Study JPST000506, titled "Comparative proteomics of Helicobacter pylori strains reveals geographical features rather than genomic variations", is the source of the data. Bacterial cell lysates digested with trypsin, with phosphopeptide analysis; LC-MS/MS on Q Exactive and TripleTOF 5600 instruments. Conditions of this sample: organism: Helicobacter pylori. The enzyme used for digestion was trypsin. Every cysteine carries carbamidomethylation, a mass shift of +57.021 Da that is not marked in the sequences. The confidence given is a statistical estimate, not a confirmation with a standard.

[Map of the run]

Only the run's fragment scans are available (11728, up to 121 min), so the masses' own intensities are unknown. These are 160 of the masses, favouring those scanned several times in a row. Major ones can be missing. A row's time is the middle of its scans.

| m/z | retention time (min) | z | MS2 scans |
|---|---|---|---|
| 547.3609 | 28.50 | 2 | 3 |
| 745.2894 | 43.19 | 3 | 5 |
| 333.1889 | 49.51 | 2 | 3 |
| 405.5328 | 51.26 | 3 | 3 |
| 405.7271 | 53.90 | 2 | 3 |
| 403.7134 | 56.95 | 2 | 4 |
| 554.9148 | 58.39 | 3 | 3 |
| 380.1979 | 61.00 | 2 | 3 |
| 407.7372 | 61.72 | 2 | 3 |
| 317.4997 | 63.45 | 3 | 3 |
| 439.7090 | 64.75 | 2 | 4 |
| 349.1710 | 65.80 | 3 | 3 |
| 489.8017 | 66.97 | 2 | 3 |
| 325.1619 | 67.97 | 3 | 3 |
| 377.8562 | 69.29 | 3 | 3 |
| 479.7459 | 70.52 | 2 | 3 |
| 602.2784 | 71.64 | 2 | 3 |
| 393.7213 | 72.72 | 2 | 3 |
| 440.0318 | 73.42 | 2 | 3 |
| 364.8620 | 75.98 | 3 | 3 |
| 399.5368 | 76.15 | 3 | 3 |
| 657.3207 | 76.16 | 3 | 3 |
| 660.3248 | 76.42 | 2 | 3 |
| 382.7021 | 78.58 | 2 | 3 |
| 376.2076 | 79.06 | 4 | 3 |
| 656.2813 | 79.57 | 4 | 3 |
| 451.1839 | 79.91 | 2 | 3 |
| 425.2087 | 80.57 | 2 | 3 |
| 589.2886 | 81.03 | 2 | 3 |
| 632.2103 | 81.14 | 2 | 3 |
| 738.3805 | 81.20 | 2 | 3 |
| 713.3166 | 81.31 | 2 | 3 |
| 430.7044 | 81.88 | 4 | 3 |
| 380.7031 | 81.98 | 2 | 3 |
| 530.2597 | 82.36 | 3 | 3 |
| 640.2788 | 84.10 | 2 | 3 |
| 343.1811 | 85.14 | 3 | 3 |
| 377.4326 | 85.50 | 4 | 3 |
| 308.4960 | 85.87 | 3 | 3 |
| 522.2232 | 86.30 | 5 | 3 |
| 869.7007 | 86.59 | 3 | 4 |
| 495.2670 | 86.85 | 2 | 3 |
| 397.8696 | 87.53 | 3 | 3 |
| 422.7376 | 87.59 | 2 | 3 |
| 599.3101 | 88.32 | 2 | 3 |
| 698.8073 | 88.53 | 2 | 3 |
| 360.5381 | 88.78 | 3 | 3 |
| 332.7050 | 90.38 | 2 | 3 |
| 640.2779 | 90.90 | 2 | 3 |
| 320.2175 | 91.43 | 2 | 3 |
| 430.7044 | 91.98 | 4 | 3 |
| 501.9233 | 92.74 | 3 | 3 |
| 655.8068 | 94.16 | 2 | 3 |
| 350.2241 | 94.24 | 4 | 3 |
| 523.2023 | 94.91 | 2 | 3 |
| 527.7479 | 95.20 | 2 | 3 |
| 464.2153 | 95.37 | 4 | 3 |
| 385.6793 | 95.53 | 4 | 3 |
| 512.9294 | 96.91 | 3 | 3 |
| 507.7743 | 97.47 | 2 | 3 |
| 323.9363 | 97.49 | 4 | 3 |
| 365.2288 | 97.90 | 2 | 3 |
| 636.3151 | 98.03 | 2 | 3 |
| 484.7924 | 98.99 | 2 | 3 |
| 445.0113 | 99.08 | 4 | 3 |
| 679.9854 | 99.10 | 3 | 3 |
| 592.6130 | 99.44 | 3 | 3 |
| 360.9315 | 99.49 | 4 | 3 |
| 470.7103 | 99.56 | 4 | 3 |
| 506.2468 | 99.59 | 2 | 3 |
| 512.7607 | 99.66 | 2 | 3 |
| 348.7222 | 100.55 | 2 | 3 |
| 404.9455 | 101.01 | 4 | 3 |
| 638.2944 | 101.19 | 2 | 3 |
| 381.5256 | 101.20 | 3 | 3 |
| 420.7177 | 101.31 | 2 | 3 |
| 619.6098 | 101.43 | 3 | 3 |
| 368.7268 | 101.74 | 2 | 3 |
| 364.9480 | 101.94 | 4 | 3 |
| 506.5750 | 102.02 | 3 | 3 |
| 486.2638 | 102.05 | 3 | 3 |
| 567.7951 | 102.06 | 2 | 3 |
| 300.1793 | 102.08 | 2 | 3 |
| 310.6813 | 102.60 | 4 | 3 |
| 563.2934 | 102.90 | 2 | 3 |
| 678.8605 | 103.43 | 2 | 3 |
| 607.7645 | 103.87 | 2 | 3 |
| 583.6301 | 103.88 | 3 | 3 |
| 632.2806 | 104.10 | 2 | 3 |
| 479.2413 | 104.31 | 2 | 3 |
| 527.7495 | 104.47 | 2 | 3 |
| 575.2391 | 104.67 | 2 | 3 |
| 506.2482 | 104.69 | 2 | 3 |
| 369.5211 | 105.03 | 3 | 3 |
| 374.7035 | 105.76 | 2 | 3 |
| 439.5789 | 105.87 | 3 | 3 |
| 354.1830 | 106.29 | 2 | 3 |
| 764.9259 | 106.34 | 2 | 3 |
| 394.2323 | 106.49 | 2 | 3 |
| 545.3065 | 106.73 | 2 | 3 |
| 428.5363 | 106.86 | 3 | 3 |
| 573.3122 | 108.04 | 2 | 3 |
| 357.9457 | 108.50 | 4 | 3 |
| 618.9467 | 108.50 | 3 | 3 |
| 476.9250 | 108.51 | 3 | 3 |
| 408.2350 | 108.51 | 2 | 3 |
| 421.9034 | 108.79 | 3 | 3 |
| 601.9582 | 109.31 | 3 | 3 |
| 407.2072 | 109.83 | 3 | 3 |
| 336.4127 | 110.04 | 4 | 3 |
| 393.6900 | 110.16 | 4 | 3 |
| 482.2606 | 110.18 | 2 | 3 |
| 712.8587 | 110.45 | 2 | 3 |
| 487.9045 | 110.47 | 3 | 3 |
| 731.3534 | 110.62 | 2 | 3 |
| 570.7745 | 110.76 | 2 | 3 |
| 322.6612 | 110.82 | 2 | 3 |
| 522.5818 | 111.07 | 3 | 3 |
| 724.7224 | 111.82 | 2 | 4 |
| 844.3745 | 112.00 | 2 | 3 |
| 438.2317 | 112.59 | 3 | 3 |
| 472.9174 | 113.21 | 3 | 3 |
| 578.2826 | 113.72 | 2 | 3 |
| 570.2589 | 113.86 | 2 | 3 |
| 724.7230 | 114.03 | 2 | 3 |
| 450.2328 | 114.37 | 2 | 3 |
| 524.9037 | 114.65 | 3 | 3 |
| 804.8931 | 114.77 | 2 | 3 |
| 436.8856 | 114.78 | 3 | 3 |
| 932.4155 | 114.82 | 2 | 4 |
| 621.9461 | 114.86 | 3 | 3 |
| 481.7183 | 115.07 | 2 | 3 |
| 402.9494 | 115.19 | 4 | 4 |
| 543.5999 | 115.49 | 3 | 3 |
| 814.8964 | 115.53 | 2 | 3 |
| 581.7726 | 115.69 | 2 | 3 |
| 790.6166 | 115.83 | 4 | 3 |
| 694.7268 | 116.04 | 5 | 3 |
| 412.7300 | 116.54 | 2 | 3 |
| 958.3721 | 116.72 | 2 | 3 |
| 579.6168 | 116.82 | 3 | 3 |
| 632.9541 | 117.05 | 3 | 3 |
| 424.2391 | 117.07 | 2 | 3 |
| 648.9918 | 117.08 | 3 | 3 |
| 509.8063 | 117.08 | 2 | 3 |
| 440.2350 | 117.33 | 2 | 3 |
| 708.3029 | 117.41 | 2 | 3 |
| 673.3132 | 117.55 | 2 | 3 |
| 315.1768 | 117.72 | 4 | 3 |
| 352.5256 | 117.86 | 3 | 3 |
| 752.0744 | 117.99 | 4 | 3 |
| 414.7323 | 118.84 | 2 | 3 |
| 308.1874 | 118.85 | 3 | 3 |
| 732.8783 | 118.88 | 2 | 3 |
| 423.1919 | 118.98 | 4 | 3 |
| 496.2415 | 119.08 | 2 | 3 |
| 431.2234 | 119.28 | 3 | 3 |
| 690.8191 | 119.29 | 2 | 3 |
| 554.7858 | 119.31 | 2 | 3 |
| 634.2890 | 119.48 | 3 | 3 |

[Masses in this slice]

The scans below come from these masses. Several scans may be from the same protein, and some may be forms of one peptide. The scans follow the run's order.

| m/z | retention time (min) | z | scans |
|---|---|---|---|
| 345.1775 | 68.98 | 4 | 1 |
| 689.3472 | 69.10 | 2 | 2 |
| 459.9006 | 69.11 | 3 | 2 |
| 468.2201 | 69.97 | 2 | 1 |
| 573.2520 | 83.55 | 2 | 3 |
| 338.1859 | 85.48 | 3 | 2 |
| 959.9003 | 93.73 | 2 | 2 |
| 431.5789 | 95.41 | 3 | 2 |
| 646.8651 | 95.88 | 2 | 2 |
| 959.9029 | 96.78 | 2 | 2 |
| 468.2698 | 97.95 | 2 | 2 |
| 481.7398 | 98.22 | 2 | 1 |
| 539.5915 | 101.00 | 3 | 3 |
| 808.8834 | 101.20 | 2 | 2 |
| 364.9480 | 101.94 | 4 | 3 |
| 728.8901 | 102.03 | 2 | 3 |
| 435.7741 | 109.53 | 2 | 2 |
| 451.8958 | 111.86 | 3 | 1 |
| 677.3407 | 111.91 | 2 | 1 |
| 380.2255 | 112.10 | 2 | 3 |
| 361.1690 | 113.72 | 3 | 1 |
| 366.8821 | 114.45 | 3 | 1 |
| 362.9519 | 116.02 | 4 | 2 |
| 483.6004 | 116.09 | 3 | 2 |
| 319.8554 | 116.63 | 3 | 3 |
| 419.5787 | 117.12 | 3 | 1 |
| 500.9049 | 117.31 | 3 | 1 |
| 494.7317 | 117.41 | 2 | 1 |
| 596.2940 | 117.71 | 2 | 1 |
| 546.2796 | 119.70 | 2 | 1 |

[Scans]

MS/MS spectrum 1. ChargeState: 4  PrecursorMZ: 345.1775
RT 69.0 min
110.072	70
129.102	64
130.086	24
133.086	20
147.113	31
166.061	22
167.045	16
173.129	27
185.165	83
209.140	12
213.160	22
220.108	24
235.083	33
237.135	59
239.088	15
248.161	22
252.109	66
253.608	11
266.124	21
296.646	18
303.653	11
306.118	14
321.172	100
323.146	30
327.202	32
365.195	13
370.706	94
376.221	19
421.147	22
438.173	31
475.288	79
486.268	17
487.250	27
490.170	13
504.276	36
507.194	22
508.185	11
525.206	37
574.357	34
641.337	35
What each peak is:
147.113 y1+
376.221 y3+
504.276 y4+
641.337 y5+
321.172 y5++
370.706 y6++
252.109 b2+
323.146 b3+
438.173 b4+
525.206 b5+
129.102 y1-H2O+
130.086 y1-NH3+
486.268 y4-H2O+
487.250 y4-NH3+
235.083 b2-NH3+
306.118 b3-NH3+
421.147 b4-NH3+
507.194 b5-H2O+
185.165 int LV-CO
209.140 int VH-CO
213.160 int LV
237.135 int VH
266.124 int HQ
365.195 int VHQ
110.072 H immonium
Candidate: NHADSLVHQTQK - near certain, 99%

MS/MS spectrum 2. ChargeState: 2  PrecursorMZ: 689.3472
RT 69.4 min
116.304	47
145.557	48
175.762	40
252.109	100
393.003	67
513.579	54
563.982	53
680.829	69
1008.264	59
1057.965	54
What each peak is:
252.109 b2+
680.829 parent-NH3++
Candidate: NHADSLVHQTQK - toss-up, 60%

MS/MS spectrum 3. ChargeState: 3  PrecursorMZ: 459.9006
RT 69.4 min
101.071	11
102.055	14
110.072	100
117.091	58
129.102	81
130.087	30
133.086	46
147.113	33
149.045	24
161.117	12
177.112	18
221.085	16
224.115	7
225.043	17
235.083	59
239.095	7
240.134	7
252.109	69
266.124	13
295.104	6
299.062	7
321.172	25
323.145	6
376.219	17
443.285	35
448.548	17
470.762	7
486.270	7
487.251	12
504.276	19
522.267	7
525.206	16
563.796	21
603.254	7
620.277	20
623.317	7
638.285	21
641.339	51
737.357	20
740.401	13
Same neutral mass as scan 1, in a different charge state and at about the same time. The peaks in common include that scan's b2+, b3+, b5+, y1+, y3+, y4+, y5+ and y5++.
What each peak is:
147.113 y1+
376.219 y3+
504.276 y4+
641.339 y5+
321.172 y5++
740.401 y6+
470.762 y8++
563.796 y10++
252.109 b2+
323.145 b3+
525.206 b5+
638.285 b6+
737.357 b7+
129.102 y1-H2O+
130.087 y1-NH3+
486.270 y4-H2O+
487.251 y4-NH3+
235.083 b2-NH3+
620.277 b6-H2O+
224.115 a2+
266.124 int HQ
101.071 Q immonium
110.072 H immonium
Candidate: NHADSLVHQTQK - near certain, 99%

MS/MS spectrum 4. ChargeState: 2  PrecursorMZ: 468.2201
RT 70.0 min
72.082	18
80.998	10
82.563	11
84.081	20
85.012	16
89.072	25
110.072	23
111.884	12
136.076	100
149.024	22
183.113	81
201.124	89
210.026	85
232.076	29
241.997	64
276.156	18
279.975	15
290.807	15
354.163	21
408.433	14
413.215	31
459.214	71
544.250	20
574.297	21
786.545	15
What each peak is: no ion series assigned
Candidate: no confident match

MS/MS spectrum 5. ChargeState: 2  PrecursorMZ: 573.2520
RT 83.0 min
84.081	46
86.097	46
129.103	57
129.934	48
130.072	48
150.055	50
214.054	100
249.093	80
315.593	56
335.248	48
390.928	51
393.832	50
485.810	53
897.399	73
What each peak is:
897.399 y7+
249.093 b2+
129.103 y1-H2O+
84.081 K-NH3 immonium
Candidate: TM(+15.99)FM(+15.99)QEAQK - toss-up, 60%

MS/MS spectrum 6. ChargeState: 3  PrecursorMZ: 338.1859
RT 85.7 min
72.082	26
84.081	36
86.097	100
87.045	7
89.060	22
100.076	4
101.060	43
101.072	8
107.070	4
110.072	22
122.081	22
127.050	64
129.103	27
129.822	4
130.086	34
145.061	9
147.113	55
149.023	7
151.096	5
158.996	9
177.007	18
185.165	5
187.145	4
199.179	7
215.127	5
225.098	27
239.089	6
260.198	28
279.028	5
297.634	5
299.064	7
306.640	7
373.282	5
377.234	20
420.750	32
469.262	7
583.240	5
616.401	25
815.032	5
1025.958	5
What each peak is:
147.113 y1+
260.198 y2+
373.282 y3+
187.145 y3++
616.401 y6+
377.234 y7++
420.750 y8++
129.103 y1-H2O+
130.086 y1-NH3+
469.262 y9-H2O++
145.061 a2+
225.098 int SH
72.082 V immonium
84.081 K-NH3 immonium
86.097 L/I immonium
110.072 H immonium
Candidate: GDSHSGVIIK - near certain, 99%

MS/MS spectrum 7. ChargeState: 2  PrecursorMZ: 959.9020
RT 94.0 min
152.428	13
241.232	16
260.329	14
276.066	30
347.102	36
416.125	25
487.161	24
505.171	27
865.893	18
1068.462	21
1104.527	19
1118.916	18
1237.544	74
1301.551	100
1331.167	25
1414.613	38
What each peak is:
1301.551 y11+
276.066 b2+
347.102 b3+
505.171 b5+
1237.544 y11-CH4SO+
416.125 b4-H2O+
487.161 b5-H2O+
Candidate: CDASAISSTNM(+15.99)TM(+15.99)QNQK - very likely, 90%

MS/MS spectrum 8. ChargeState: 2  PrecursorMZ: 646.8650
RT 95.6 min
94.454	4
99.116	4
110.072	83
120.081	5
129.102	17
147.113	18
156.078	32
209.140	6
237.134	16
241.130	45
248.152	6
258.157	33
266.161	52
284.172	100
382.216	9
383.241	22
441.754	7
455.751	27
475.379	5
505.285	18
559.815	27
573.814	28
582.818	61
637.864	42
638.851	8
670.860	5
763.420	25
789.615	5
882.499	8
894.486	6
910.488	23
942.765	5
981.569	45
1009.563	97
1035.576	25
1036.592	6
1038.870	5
What each peak is:
147.113 y1+
284.172 y2+
383.241 y3+
1035.576 y9+
258.157 b2+
763.420 b7+
382.216 b7++
910.488 b8+
455.751 b8++
1009.563 b9+
505.285 b9++
573.814 b10++
129.102 y1-H2O+
266.161 y2-H2O+
241.130 b2-NH3+
882.499 a8+
981.569 a9+
637.864 parent-H2O++
209.140 int VH-CO
237.134 int VH
110.072 H immonium
120.081 F immonium
Candidate: TRPLSAHFVHK - near certain, 99%

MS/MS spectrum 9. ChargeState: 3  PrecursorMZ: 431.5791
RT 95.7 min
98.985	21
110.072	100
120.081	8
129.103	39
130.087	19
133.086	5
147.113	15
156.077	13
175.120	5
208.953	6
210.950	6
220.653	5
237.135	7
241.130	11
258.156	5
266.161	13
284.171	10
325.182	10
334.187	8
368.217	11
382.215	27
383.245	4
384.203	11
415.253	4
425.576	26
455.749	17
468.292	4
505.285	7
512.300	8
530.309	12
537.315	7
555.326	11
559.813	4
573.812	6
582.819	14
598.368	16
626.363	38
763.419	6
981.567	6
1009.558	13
The same neutral mass as scan 8, in a different charge state and at about the same time. The peaks in common include scan 8's b7++, b8++, b9+, b9++, b10++, y1+, y2+ and y3+.
What each peak is:
147.113 y1+
284.171 y2+
383.245 y3+
530.309 y4+
334.187 y5++
258.156 b2+
468.292 b4+
555.326 b5+
626.363 b6+
763.419 b7+
382.215 b7++
455.749 b8++
1009.558 b9+
505.285 b9++
573.812 b10++
129.103 y1-H2O+
130.087 y1-NH3+
266.161 y2-H2O+
512.300 y4-H2O+
241.130 b2-NH3+
537.315 b5-H2O+
598.368 a6+
981.567 a9+
425.576 parent-H2O+++
237.135 int VH
384.203 int HFV
110.072 H immonium
120.081 F immonium
Candidate: TRPLSAHFVHK - near certain, 99%

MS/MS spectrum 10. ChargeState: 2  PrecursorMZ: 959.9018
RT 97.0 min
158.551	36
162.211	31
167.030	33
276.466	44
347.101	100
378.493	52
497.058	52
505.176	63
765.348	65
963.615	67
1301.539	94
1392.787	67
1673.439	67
The same precursor as scan 7, but 3 min later. The peaks in common include that scan's b3+, b5+ and y11+.
What each peak is:
765.348 y6+
1301.539 y11+
347.101 b3+
505.176 b5+
Candidate: CDASAISSTNM(+15.99)TM(+15.99)QNQK - very likely, 90%

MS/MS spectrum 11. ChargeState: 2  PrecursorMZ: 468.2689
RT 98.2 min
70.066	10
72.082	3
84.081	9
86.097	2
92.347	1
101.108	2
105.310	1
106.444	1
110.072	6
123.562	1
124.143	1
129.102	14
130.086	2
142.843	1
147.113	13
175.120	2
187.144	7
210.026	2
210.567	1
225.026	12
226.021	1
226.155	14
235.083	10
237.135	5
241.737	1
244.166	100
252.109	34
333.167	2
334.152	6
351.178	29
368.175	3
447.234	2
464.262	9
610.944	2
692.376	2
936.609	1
What each peak is:
147.113 y1+
244.166 y2+
252.109 b2+
351.178 b3+
464.262 b4+
692.376 b6+
129.102 y1-H2O+
130.086 y1-NH3+
226.155 y2-H2O+
235.083 b2-NH3+
333.167 b3-H2O+
334.152 b3-NH3+
447.234 b4-NH3+
237.135 int HV
70.066 P immonium
72.082 V immonium
84.081 K-NH3 immonium
86.097 L/I immonium
101.108 K immonium
110.072 H immonium
Candidate: NHVILDPK - near certain, 99%

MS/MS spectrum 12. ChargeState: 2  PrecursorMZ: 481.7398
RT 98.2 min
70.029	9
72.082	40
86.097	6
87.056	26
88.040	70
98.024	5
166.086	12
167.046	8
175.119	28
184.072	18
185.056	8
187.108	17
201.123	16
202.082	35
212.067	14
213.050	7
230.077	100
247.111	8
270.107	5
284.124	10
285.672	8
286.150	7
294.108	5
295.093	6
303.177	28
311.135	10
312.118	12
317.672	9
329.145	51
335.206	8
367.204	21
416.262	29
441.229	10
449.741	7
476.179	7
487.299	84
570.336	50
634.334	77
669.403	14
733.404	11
What each peak is:
175.119 y1+
303.177 y2+
416.262 y3+
487.299 y4+
634.334 y5+
317.672 y5++
733.404 y6+
367.204 y6++
230.077 b2+
329.145 b3+
476.179 b4+
286.150 y2-NH3+
570.336 y5-CH4SO+
285.672 y5-CH4SO++
669.403 y6-CH4SO+
335.206 y6-CH4SO++
212.067 b2-H2O+
213.050 b2-NH3+
311.135 b3-H2O+
312.118 b3-NH3+
87.056 a1+
202.082 a2+
449.741 parent-CH4SO++
247.111 int VM(+15.99)
72.082 V immonium
86.097 L/I immonium
88.040 D immonium
Candidate: NDVM(+15.99)ALQR - near certain, 99%

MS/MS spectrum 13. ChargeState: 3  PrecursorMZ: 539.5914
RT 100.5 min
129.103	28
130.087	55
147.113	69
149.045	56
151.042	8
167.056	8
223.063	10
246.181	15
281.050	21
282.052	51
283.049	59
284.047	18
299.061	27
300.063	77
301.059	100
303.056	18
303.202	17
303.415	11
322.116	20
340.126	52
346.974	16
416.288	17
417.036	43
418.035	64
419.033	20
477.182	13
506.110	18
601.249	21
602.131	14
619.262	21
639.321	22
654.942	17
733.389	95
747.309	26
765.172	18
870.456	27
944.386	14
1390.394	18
What each peak is:
147.113 y1+
246.181 y2+
303.202 y3+
416.288 y4+
733.389 y7+
870.456 y8+
639.321 y12++
340.126 b3+
477.182 b4+
619.262 b6+
747.309 b7+
601.249 b11++
129.103 y1-H2O+
130.087 y1-NH3+
322.116 b3-H2O+
Candidate: DSHHAAQHGMELGVK - near certain, 99%

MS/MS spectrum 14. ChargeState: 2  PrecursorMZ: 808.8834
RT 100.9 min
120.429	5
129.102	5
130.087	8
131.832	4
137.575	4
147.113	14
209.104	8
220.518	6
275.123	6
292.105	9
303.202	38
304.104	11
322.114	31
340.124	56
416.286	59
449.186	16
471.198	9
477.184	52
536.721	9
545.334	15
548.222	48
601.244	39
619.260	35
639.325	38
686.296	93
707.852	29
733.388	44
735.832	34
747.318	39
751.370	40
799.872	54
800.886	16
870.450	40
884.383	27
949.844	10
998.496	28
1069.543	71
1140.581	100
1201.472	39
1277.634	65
The same neutral mass as scan 13, at another charge and at about the same time. Shared peaks include scan 13's b7+, b11++, y1+, y3+, y4+, y7+, y8+ and y12++.
What each peak is:
147.113 y1+
303.202 y3+
416.286 y4+
545.334 y5+
733.388 y7+
870.450 y8+
998.496 y9+
1069.543 y10+
1140.581 y11+
1277.634 y12+
639.325 y12++
707.852 y13++
751.370 y14++
340.124 b3+
477.184 b4+
548.222 b5+
619.260 b6+
747.318 b7+
884.383 b8+
471.198 b9++
536.721 b10++
1201.472 b11+
601.244 b11++
686.296 b13++
735.832 b14++
129.102 y1-H2O+
130.087 y1-NH3+
322.114 b3-H2O+
449.186 a4+
799.872 parent-H2O++
209.104 int HA
275.123 int HH
Candidate: DSHHAAQHGMELGVK - near certain, 99%

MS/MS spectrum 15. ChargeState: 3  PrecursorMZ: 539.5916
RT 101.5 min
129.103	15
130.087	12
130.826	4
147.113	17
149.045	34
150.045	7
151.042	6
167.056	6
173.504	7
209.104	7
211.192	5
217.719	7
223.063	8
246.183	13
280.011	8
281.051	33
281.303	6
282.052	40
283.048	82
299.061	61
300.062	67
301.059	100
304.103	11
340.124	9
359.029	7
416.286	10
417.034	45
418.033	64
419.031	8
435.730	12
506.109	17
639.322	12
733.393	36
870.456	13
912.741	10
The same precursor as scan 13. Shared peaks include scan 13's b3+, y1+, y2+, y4+, y7+, y8+ and y12++.
What each peak is:
147.113 y1+
246.183 y2+
416.286 y4+
733.393 y7+
870.456 y8+
435.730 y8++
639.322 y12++
340.124 b3+
129.103 y1-H2O+
130.087 y1-NH3+
Candidate: DSHHAAQHGMELGVK - very likely, 90%

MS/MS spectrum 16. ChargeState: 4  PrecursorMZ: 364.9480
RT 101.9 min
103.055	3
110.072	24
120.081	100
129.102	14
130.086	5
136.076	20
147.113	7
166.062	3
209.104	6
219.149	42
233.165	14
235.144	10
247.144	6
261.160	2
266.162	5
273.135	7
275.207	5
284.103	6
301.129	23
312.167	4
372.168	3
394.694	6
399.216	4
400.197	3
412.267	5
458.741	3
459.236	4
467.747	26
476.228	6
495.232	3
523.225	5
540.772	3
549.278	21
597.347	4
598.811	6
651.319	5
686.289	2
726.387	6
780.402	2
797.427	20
What each peak is:
147.113 y1+
275.207 y2+
412.267 y3+
597.347 y5+
726.387 y6+
797.427 y7+
399.216 y7++
467.747 y8++
312.167 y8+++
549.278 y9++
598.811 y10++
261.160 b2+
129.102 y1-H2O+
130.086 y1-NH3+
780.402 y7-NH3+
458.741 y8-H2O++
459.236 y8-NH3++
233.165 a2+
209.104 int HA
219.149 int FV-CO
247.144 int FV
266.162 int HK
273.135 int YH-CO
301.129 int YH
372.168 int YHA
400.197 int VYH
110.072 H immonium
120.081 F immonium
136.076 Y immonium
Candidate: LFVYHAENAHKK - near certain, 99%

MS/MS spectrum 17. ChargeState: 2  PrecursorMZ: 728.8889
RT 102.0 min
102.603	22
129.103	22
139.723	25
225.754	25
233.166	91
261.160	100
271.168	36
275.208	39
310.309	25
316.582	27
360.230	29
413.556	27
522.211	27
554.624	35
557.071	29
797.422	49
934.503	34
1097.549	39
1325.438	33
The same neutral mass as scan 16, at another charge and at about the same time. Shared peaks include scan 16's b2+, y2+ and y7+.
What each peak is:
275.208 y2+
797.422 y7+
1097.549 y9+
261.160 b2+
360.230 b3+
129.103 y1-H2O+
233.166 a2+
Candidate: LFVYHAENAHKK - very likely, 90%

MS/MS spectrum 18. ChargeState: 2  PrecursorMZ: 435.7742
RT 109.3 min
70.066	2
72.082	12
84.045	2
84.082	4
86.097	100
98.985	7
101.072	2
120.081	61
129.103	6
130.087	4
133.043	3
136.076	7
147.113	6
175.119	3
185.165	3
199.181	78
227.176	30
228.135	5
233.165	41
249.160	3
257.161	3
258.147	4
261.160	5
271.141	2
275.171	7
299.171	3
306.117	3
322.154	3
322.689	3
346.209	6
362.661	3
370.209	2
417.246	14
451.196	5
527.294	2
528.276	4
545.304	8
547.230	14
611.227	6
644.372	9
What each peak is:
147.113 y1+
275.171 y2+
346.209 y3+
417.246 y4+
545.304 y5+
644.372 y6+
322.689 y6++
227.176 b2+
129.103 y1-H2O+
130.087 y1-NH3+
257.161 y2-H2O+
258.147 y2-NH3+
528.276 y5-NH3+
199.181 a2+
228.135 int VQ
271.141 int QAA
299.171 int VQA
370.209 int VQAA
72.082 V immonium
84.045 Q-NH3 immonium
84.082 K-NH3 immonium
86.097 L/I immonium
101.072 Q immonium
Candidate: LLVQAAQK - near certain, 99%

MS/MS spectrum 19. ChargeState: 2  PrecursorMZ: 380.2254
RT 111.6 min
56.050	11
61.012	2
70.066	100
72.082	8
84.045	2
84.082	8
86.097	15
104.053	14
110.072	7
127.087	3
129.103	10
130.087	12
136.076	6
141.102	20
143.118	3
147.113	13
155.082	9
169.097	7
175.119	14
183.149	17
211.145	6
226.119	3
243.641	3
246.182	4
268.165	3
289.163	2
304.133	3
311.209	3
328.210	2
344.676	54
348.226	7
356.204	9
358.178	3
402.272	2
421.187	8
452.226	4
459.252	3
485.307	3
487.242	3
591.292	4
What each peak is: no ion series assigned
Candidate: no peptide assigned

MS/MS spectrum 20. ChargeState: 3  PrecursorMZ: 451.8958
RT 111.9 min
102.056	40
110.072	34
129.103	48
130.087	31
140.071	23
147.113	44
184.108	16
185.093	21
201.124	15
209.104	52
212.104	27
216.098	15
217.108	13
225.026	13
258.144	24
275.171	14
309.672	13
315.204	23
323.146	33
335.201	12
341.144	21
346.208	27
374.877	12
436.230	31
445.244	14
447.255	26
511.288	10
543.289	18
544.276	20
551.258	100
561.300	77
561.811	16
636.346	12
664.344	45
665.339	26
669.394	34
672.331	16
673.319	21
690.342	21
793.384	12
What each peak is:
147.113 y1+
275.171 y2+
346.208 y3+
447.255 y4+
561.300 y5+
690.342 y6+
209.104 b2+
323.146 b3+
436.230 b4+
551.258 b5+
664.344 b6+
793.384 b7+
129.103 y1-H2O+
130.087 y1-NH3+
258.144 y2-NH3+
543.289 y5-H2O+
544.276 y5-NH3+
672.331 y6-H2O+
673.319 y6-NH3+
636.346 a6+
216.098 int NT
102.056 E immonium
110.072 H immonium
Candidate: AHNIDLENTAQK - near certain, 99%

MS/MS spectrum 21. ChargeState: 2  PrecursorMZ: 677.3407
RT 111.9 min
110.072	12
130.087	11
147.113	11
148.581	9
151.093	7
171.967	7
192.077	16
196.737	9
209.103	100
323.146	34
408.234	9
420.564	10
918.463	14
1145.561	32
The same neutral mass as scan 20, at another charge and at about the same time. Shared peaks include that scan's b2+, b3+ and y1+.
What each peak is:
147.113 y1+
209.103 b2+
323.146 b3+
130.087 y1-NH3+
110.072 H immonium
Candidate: AHNIDLENTAQK - very likely, 90%

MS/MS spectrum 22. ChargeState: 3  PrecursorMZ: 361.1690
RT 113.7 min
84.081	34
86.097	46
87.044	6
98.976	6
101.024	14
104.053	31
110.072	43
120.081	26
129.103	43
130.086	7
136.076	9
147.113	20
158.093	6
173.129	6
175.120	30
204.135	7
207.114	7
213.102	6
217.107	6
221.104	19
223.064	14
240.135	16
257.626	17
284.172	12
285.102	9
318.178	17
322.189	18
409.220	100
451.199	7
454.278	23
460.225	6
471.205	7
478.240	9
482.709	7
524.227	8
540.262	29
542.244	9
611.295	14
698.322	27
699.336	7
What each peak is:
175.120 y1+
322.189 y2+
409.220 y3+
540.262 y4+
611.295 y5+
698.322 y6+
471.205 b4+
542.244 b5+
158.093 y1-NH3+
482.709 y8-H2O++
478.240 b5-CH4SO+
524.227 b5-H2O+
285.102 int M(+15.99)H
104.053 M immonium
110.072 H immonium
120.081 F immonium
Candidate: VM(+15.99)HSAMSFR - near certain, 99%

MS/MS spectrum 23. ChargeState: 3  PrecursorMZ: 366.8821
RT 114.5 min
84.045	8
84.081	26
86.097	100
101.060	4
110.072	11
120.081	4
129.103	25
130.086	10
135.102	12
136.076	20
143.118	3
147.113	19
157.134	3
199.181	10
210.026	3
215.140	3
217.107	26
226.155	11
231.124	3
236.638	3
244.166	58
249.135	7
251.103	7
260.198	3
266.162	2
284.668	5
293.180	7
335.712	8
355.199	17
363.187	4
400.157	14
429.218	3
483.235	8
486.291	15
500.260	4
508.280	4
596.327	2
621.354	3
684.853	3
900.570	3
What each peak is:
147.113 y1+
244.166 y2+
486.291 y4+
335.712 y6++
266.162 b2+
429.218 b3+
500.260 b4+
129.103 y1-H2O+
130.086 y1-NH3+
226.155 y2-H2O+
355.199 y3-H2O+
249.135 b2-NH3+
483.235 b4-NH3+
596.327 b5-NH3+
84.045 E-H2O immonium
84.081 K-NH3 immonium
86.097 L/I immonium
110.072 H immonium
136.076 Y immonium
Candidate: KHYAILEPK - toss-up, 50%; or KHYALLEPK - toss-up, 50%

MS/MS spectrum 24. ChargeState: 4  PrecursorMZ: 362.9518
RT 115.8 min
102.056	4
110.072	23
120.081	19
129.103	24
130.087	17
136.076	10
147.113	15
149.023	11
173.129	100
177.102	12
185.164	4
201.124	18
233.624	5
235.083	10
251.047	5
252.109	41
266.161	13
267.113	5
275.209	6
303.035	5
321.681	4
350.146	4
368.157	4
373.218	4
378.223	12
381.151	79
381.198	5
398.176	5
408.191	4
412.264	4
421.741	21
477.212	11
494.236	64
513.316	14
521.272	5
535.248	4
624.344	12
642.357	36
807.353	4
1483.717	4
What each peak is:
147.113 y1+
275.209 y2+
412.264 y3+
513.316 y4+
642.357 y5+
321.681 y5++
378.223 y6++
421.741 y7++
252.109 b2+
381.151 b3+
494.236 b4+
129.103 y1-H2O+
130.087 y1-NH3+
624.344 y5-H2O+
235.083 b2-NH3+
477.212 b4-NH3+
173.129 int LS-CO
201.124 int LS
266.161 int HK
350.146 int ETH-H2O
368.157 int ETH
102.056 E immonium
110.072 H immonium
Candidate: NHEILSLETHKK - near certain, 99%

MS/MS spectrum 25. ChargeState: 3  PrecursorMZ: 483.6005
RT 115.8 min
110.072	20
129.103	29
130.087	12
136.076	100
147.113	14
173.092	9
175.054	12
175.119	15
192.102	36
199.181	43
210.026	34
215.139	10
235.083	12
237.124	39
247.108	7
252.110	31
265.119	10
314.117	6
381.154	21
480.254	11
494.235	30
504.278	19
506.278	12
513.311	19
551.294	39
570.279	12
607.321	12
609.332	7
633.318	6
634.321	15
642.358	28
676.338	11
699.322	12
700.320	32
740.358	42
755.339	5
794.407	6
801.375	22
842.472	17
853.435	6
Same neutral mass as scan 24, in a different charge state and at about the same time. Recurring here: scan 24's b2+, b3+, b4+, y1+, y4+ and y5+.
What each peak is:
147.113 y1+
513.311 y4+
642.358 y5+
842.472 y7+
252.110 b2+
381.154 b3+
494.235 b4+
607.321 b5+
129.103 y1-H2O+
130.087 y1-NH3+
235.083 b2-NH3+
676.338 b6-H2O+
110.072 H immonium
Candidate: NHEILSLETHKK - near certain, 99%

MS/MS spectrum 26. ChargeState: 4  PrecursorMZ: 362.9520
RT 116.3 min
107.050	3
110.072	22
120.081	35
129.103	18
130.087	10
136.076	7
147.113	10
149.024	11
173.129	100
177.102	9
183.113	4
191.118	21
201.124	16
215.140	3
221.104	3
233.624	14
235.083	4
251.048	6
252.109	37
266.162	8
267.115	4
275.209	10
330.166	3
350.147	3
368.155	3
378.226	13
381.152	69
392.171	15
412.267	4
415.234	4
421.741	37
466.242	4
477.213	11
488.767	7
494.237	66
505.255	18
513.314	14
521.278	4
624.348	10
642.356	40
Same neutral mass as scan 25, in a different charge state and at about the same time. The peaks in common include scan 25's b2+, b3+, b4+, y1+, y4+ and y5+.
What each peak is:
147.113 y1+
275.209 y2+
412.267 y3+
513.314 y4+
642.356 y5+
378.226 y6++
421.741 y7++
252.109 b2+
381.152 b3+
494.237 b4+
129.103 y1-H2O+
130.087 y1-NH3+
624.348 y5-H2O+
235.083 b2-NH3+
477.213 b4-NH3+
466.242 a4+
173.129 int LS-CO
183.113 int LS-H2O
201.124 int LS
266.162 int HK
330.166 int SLE
350.147 int ETH-H2O
368.155 int ETH
110.072 H immonium
Candidate: NHEILSLETHKK - near certain, 99%

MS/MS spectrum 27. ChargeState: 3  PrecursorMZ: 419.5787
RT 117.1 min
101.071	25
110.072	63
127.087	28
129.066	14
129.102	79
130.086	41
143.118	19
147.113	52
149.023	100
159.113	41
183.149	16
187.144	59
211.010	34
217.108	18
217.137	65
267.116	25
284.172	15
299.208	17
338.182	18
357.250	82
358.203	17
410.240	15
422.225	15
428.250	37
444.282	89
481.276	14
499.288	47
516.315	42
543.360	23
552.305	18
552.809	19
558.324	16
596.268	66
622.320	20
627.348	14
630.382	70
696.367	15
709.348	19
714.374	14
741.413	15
What each peak is:
147.113 y1+
357.250 y3+
444.282 y4+
630.382 y6+
299.208 b3+
428.250 b4+
499.288 b5+
627.348 b6+
714.374 b7+
129.102 y1-H2O+
130.086 y1-NH3+
741.413 y7-NH3+
410.240 b4-H2O+
481.276 b5-H2O+
696.367 b7-H2O+
101.071 Q immonium
Candidate: KAVEAQSVSPLK - near certain, 99%

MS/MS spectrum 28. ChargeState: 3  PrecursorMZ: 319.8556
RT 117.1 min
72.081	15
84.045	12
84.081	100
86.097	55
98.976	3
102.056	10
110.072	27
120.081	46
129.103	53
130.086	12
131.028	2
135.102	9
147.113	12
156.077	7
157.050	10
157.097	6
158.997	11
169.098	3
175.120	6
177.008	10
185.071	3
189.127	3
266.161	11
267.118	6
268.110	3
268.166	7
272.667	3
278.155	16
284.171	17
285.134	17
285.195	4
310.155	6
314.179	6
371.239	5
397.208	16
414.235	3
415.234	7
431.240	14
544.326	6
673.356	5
What each peak is:
147.113 y1+
284.171 y2+
431.240 y3+
544.326 y4+
272.667 y4++
673.356 y5+
415.234 y7++
285.195 b3+
414.235 b4+
129.103 y1-H2O+
130.086 y1-NH3+
266.161 y2-H2O+
169.098 b2-NH3+
268.166 b3-NH3+
397.208 b4-NH3+
314.179 parent-NH3+++
157.097 int GV
285.134 int FH
72.081 V immonium
84.045 E-H2O immonium
84.081 K-NH3 immonium
86.097 L/I immonium
102.056 E immonium
110.072 H immonium
120.081 F immonium
Candidate: KGVELFHK - near certain, 99%

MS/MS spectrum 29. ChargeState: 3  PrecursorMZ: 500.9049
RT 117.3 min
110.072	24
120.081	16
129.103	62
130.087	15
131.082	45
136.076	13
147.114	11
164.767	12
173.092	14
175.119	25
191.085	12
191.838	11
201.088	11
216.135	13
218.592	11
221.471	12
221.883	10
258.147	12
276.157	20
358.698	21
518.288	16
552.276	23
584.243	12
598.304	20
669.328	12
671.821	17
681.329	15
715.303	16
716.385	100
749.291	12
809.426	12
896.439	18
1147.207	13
What each peak is:
175.119 y1+
552.276 y4+
681.329 y5+
809.426 y6+
896.439 y7+
598.304 y10++
671.821 y11++
131.082 a2+
136.076 Y immonium
Candidate: ASM(+15.99)AEVSKEDYVR - near certain, 99%

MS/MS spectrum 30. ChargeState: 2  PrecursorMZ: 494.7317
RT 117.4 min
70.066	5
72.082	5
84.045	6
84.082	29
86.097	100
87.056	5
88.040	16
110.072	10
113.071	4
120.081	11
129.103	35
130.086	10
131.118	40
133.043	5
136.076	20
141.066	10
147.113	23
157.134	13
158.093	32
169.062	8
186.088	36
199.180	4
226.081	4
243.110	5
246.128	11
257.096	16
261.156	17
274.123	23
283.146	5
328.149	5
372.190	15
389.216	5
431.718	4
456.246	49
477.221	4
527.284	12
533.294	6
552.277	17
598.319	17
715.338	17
What each peak is:
147.113 y1+
261.156 y2+
389.216 y3+
552.277 y4+
715.338 y5+
274.123 b2+
129.103 y1-H2O+
130.086 y1-NH3+
372.190 y3-NH3+
246.128 a2+
84.045 Q-NH3 immonium
84.082 K-NH3 immonium
86.097 L/I immonium
87.056 N immonium
133.043 C(cam) immonium
136.076 Y immonium
Candidate: LCYYQNK - near certain, 99%
Probable second peptide in the scan: NAGFAAPPDK, charge 2, m/z 494.25; its peaks: b2+ 186.088, b3+ 243.110, y4+ 456.246, y5+ 527.284, y6+ 598.319

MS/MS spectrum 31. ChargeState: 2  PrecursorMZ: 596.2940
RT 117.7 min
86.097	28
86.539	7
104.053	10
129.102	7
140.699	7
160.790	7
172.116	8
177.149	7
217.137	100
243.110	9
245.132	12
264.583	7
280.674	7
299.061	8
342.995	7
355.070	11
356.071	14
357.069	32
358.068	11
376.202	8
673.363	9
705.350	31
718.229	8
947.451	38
What each peak is:
705.350 y6+
947.451 y8+
245.132 b2+
217.137 a2+
243.110 int NQ
86.097 L/I immonium
104.053 M immonium
Candidate: MINQSSELNR - toss-up, 60%

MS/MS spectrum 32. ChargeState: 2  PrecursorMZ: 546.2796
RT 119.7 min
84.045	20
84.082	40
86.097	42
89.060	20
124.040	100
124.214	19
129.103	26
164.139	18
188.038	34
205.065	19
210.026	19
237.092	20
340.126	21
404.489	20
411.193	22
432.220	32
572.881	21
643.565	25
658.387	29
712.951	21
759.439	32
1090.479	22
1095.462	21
What each peak is:
432.220 y3+
658.387 y5+
759.439 y6+
205.065 b2+
84.045 E-H2O immonium
86.097 L/I immonium
Candidate: GM(+15.99)QTIIQER - near certain, 99%

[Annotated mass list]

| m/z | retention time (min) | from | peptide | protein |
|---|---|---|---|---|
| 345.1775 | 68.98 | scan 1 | NHADSLVHQTQK | a variant or close relative of dnaK |
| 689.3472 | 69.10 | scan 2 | NHADSLVHQTQK (uncertain) | a variant or close relative of dnaK, if the peptide is right |
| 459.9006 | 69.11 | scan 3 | NHADSLVHQTQK | a variant or close relative of dnaK |
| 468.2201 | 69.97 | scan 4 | unlabelled | - |
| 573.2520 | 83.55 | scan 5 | TM(+15.99)FM(+15.99)QEAQK (uncertain) | Uncharacterized protein (A0A1A9HA58), if the peptide is right |
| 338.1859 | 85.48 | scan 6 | GDSHSGVIIK | Uncharacterized protein (A0A1A9HA58) |
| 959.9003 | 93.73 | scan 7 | CDASAISSTNM(+15.99)TM(+15.99)QNQK | a variant or close relative of Outer membrane protein (A0AAC8N2Y4) |
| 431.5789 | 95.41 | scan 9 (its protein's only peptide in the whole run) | TRPLSAHFVHK | carbonic anhydrase (A0AB36KE54) (rests on one peptide) |
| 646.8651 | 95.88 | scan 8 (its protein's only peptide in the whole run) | TRPLSAHFVHK | carbonic anhydrase (A0AB36KE54) (rests on one peptide) |
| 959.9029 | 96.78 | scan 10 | CDASAISSTNM(+15.99)TM(+15.99)QNQK | a variant or close relative of Outer membrane protein (A0AAC8N2Y4) |
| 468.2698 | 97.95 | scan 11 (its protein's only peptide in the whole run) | NHVILDPK | glyS (rests on one peptide) |
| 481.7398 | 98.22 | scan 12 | NDVM(+15.99)ALQR | dnaK |
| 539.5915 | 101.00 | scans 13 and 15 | DSHHAAQHGMELGVK | Outer membrane protein (A0AAC8N2Y4) |
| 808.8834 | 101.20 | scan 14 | DSHHAAQHGMELGVK | Outer membrane protein (A0AAC8N2Y4) |
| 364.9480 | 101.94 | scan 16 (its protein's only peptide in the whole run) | LFVYHAENAHKK | HP_1484 (or a close relative) (rests on one peptide) |
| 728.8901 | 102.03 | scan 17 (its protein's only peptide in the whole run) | LFVYHAENAHKK | HP_1484 (or a close relative) (rests on one peptide) |
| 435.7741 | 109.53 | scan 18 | LLVQAAQK | a variant or close relative of dnaK |
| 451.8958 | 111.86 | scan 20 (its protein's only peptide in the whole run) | AHNIDLENTAQK | tal (rests on one peptide) |
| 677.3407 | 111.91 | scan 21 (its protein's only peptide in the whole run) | AHNIDLENTAQK | tal (rests on one peptide) |
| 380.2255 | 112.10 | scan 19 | unlabelled | - |
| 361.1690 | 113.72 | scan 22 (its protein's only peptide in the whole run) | VM(+15.99)HSAMSFR | Protein hydE (A0A7K1P1W0) (rests on one peptide) |
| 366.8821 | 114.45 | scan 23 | KHYAILEPK (I or L uncertain) | HP_1042 |
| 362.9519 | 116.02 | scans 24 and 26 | NHEILSLETHKK | Bifunctional diaminohydroxyphosphoribosylaminopyrimidine deaminase/5-amino-6-(5-phosphoribosylamino)uracil reductase (A0ABD6HHX0) |
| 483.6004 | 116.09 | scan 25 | NHEILSLETHKK | Bifunctional diaminohydroxyphosphoribosylaminopyrimidine deaminase/5-amino-6-(5-phosphoribosylamino)uracil reductase (A0ABD6HHX0) |
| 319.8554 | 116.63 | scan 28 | KGVELFHK | ABC transporter substrate-binding protein (A0AAE7TS00) |
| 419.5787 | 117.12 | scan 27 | KAVEAQSVSPLK | Uncharacterized protein (A0A1A9HA58) |
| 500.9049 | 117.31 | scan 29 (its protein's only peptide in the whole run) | ASM(+15.99)AEVSKEDYVR | dppB (rests on one peptide) |
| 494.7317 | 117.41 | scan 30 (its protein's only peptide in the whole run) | LCYYQNK | mqnA (rests on one peptide) |
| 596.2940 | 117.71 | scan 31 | MINQSSELNR (uncertain) | HP_1042, if the peptide is right |
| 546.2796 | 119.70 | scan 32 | GM(+15.99)QTIIQER | Arginase (A0A6F8E8G8) |

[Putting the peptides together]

- Scans 1, 3, 12 and 18: 3 peptides of Chaperone protein DnaK (dnaK, Q9ZMW4) or of its close relatives. Scan 2 may belong here too.
- Scans 6 and 27: 2 peptides of Uncharacterized protein (AA973_07015, A0A1A9HA58). These scans cover residues 157-166 and 213-224 of its 225 residues. Scan 5 may belong here too.
- Scans 7, 10, 13, 14 and 15: 2 peptides of Outer membrane protein (C2842_06075, A0AAC8N2Y4) or of its close relatives.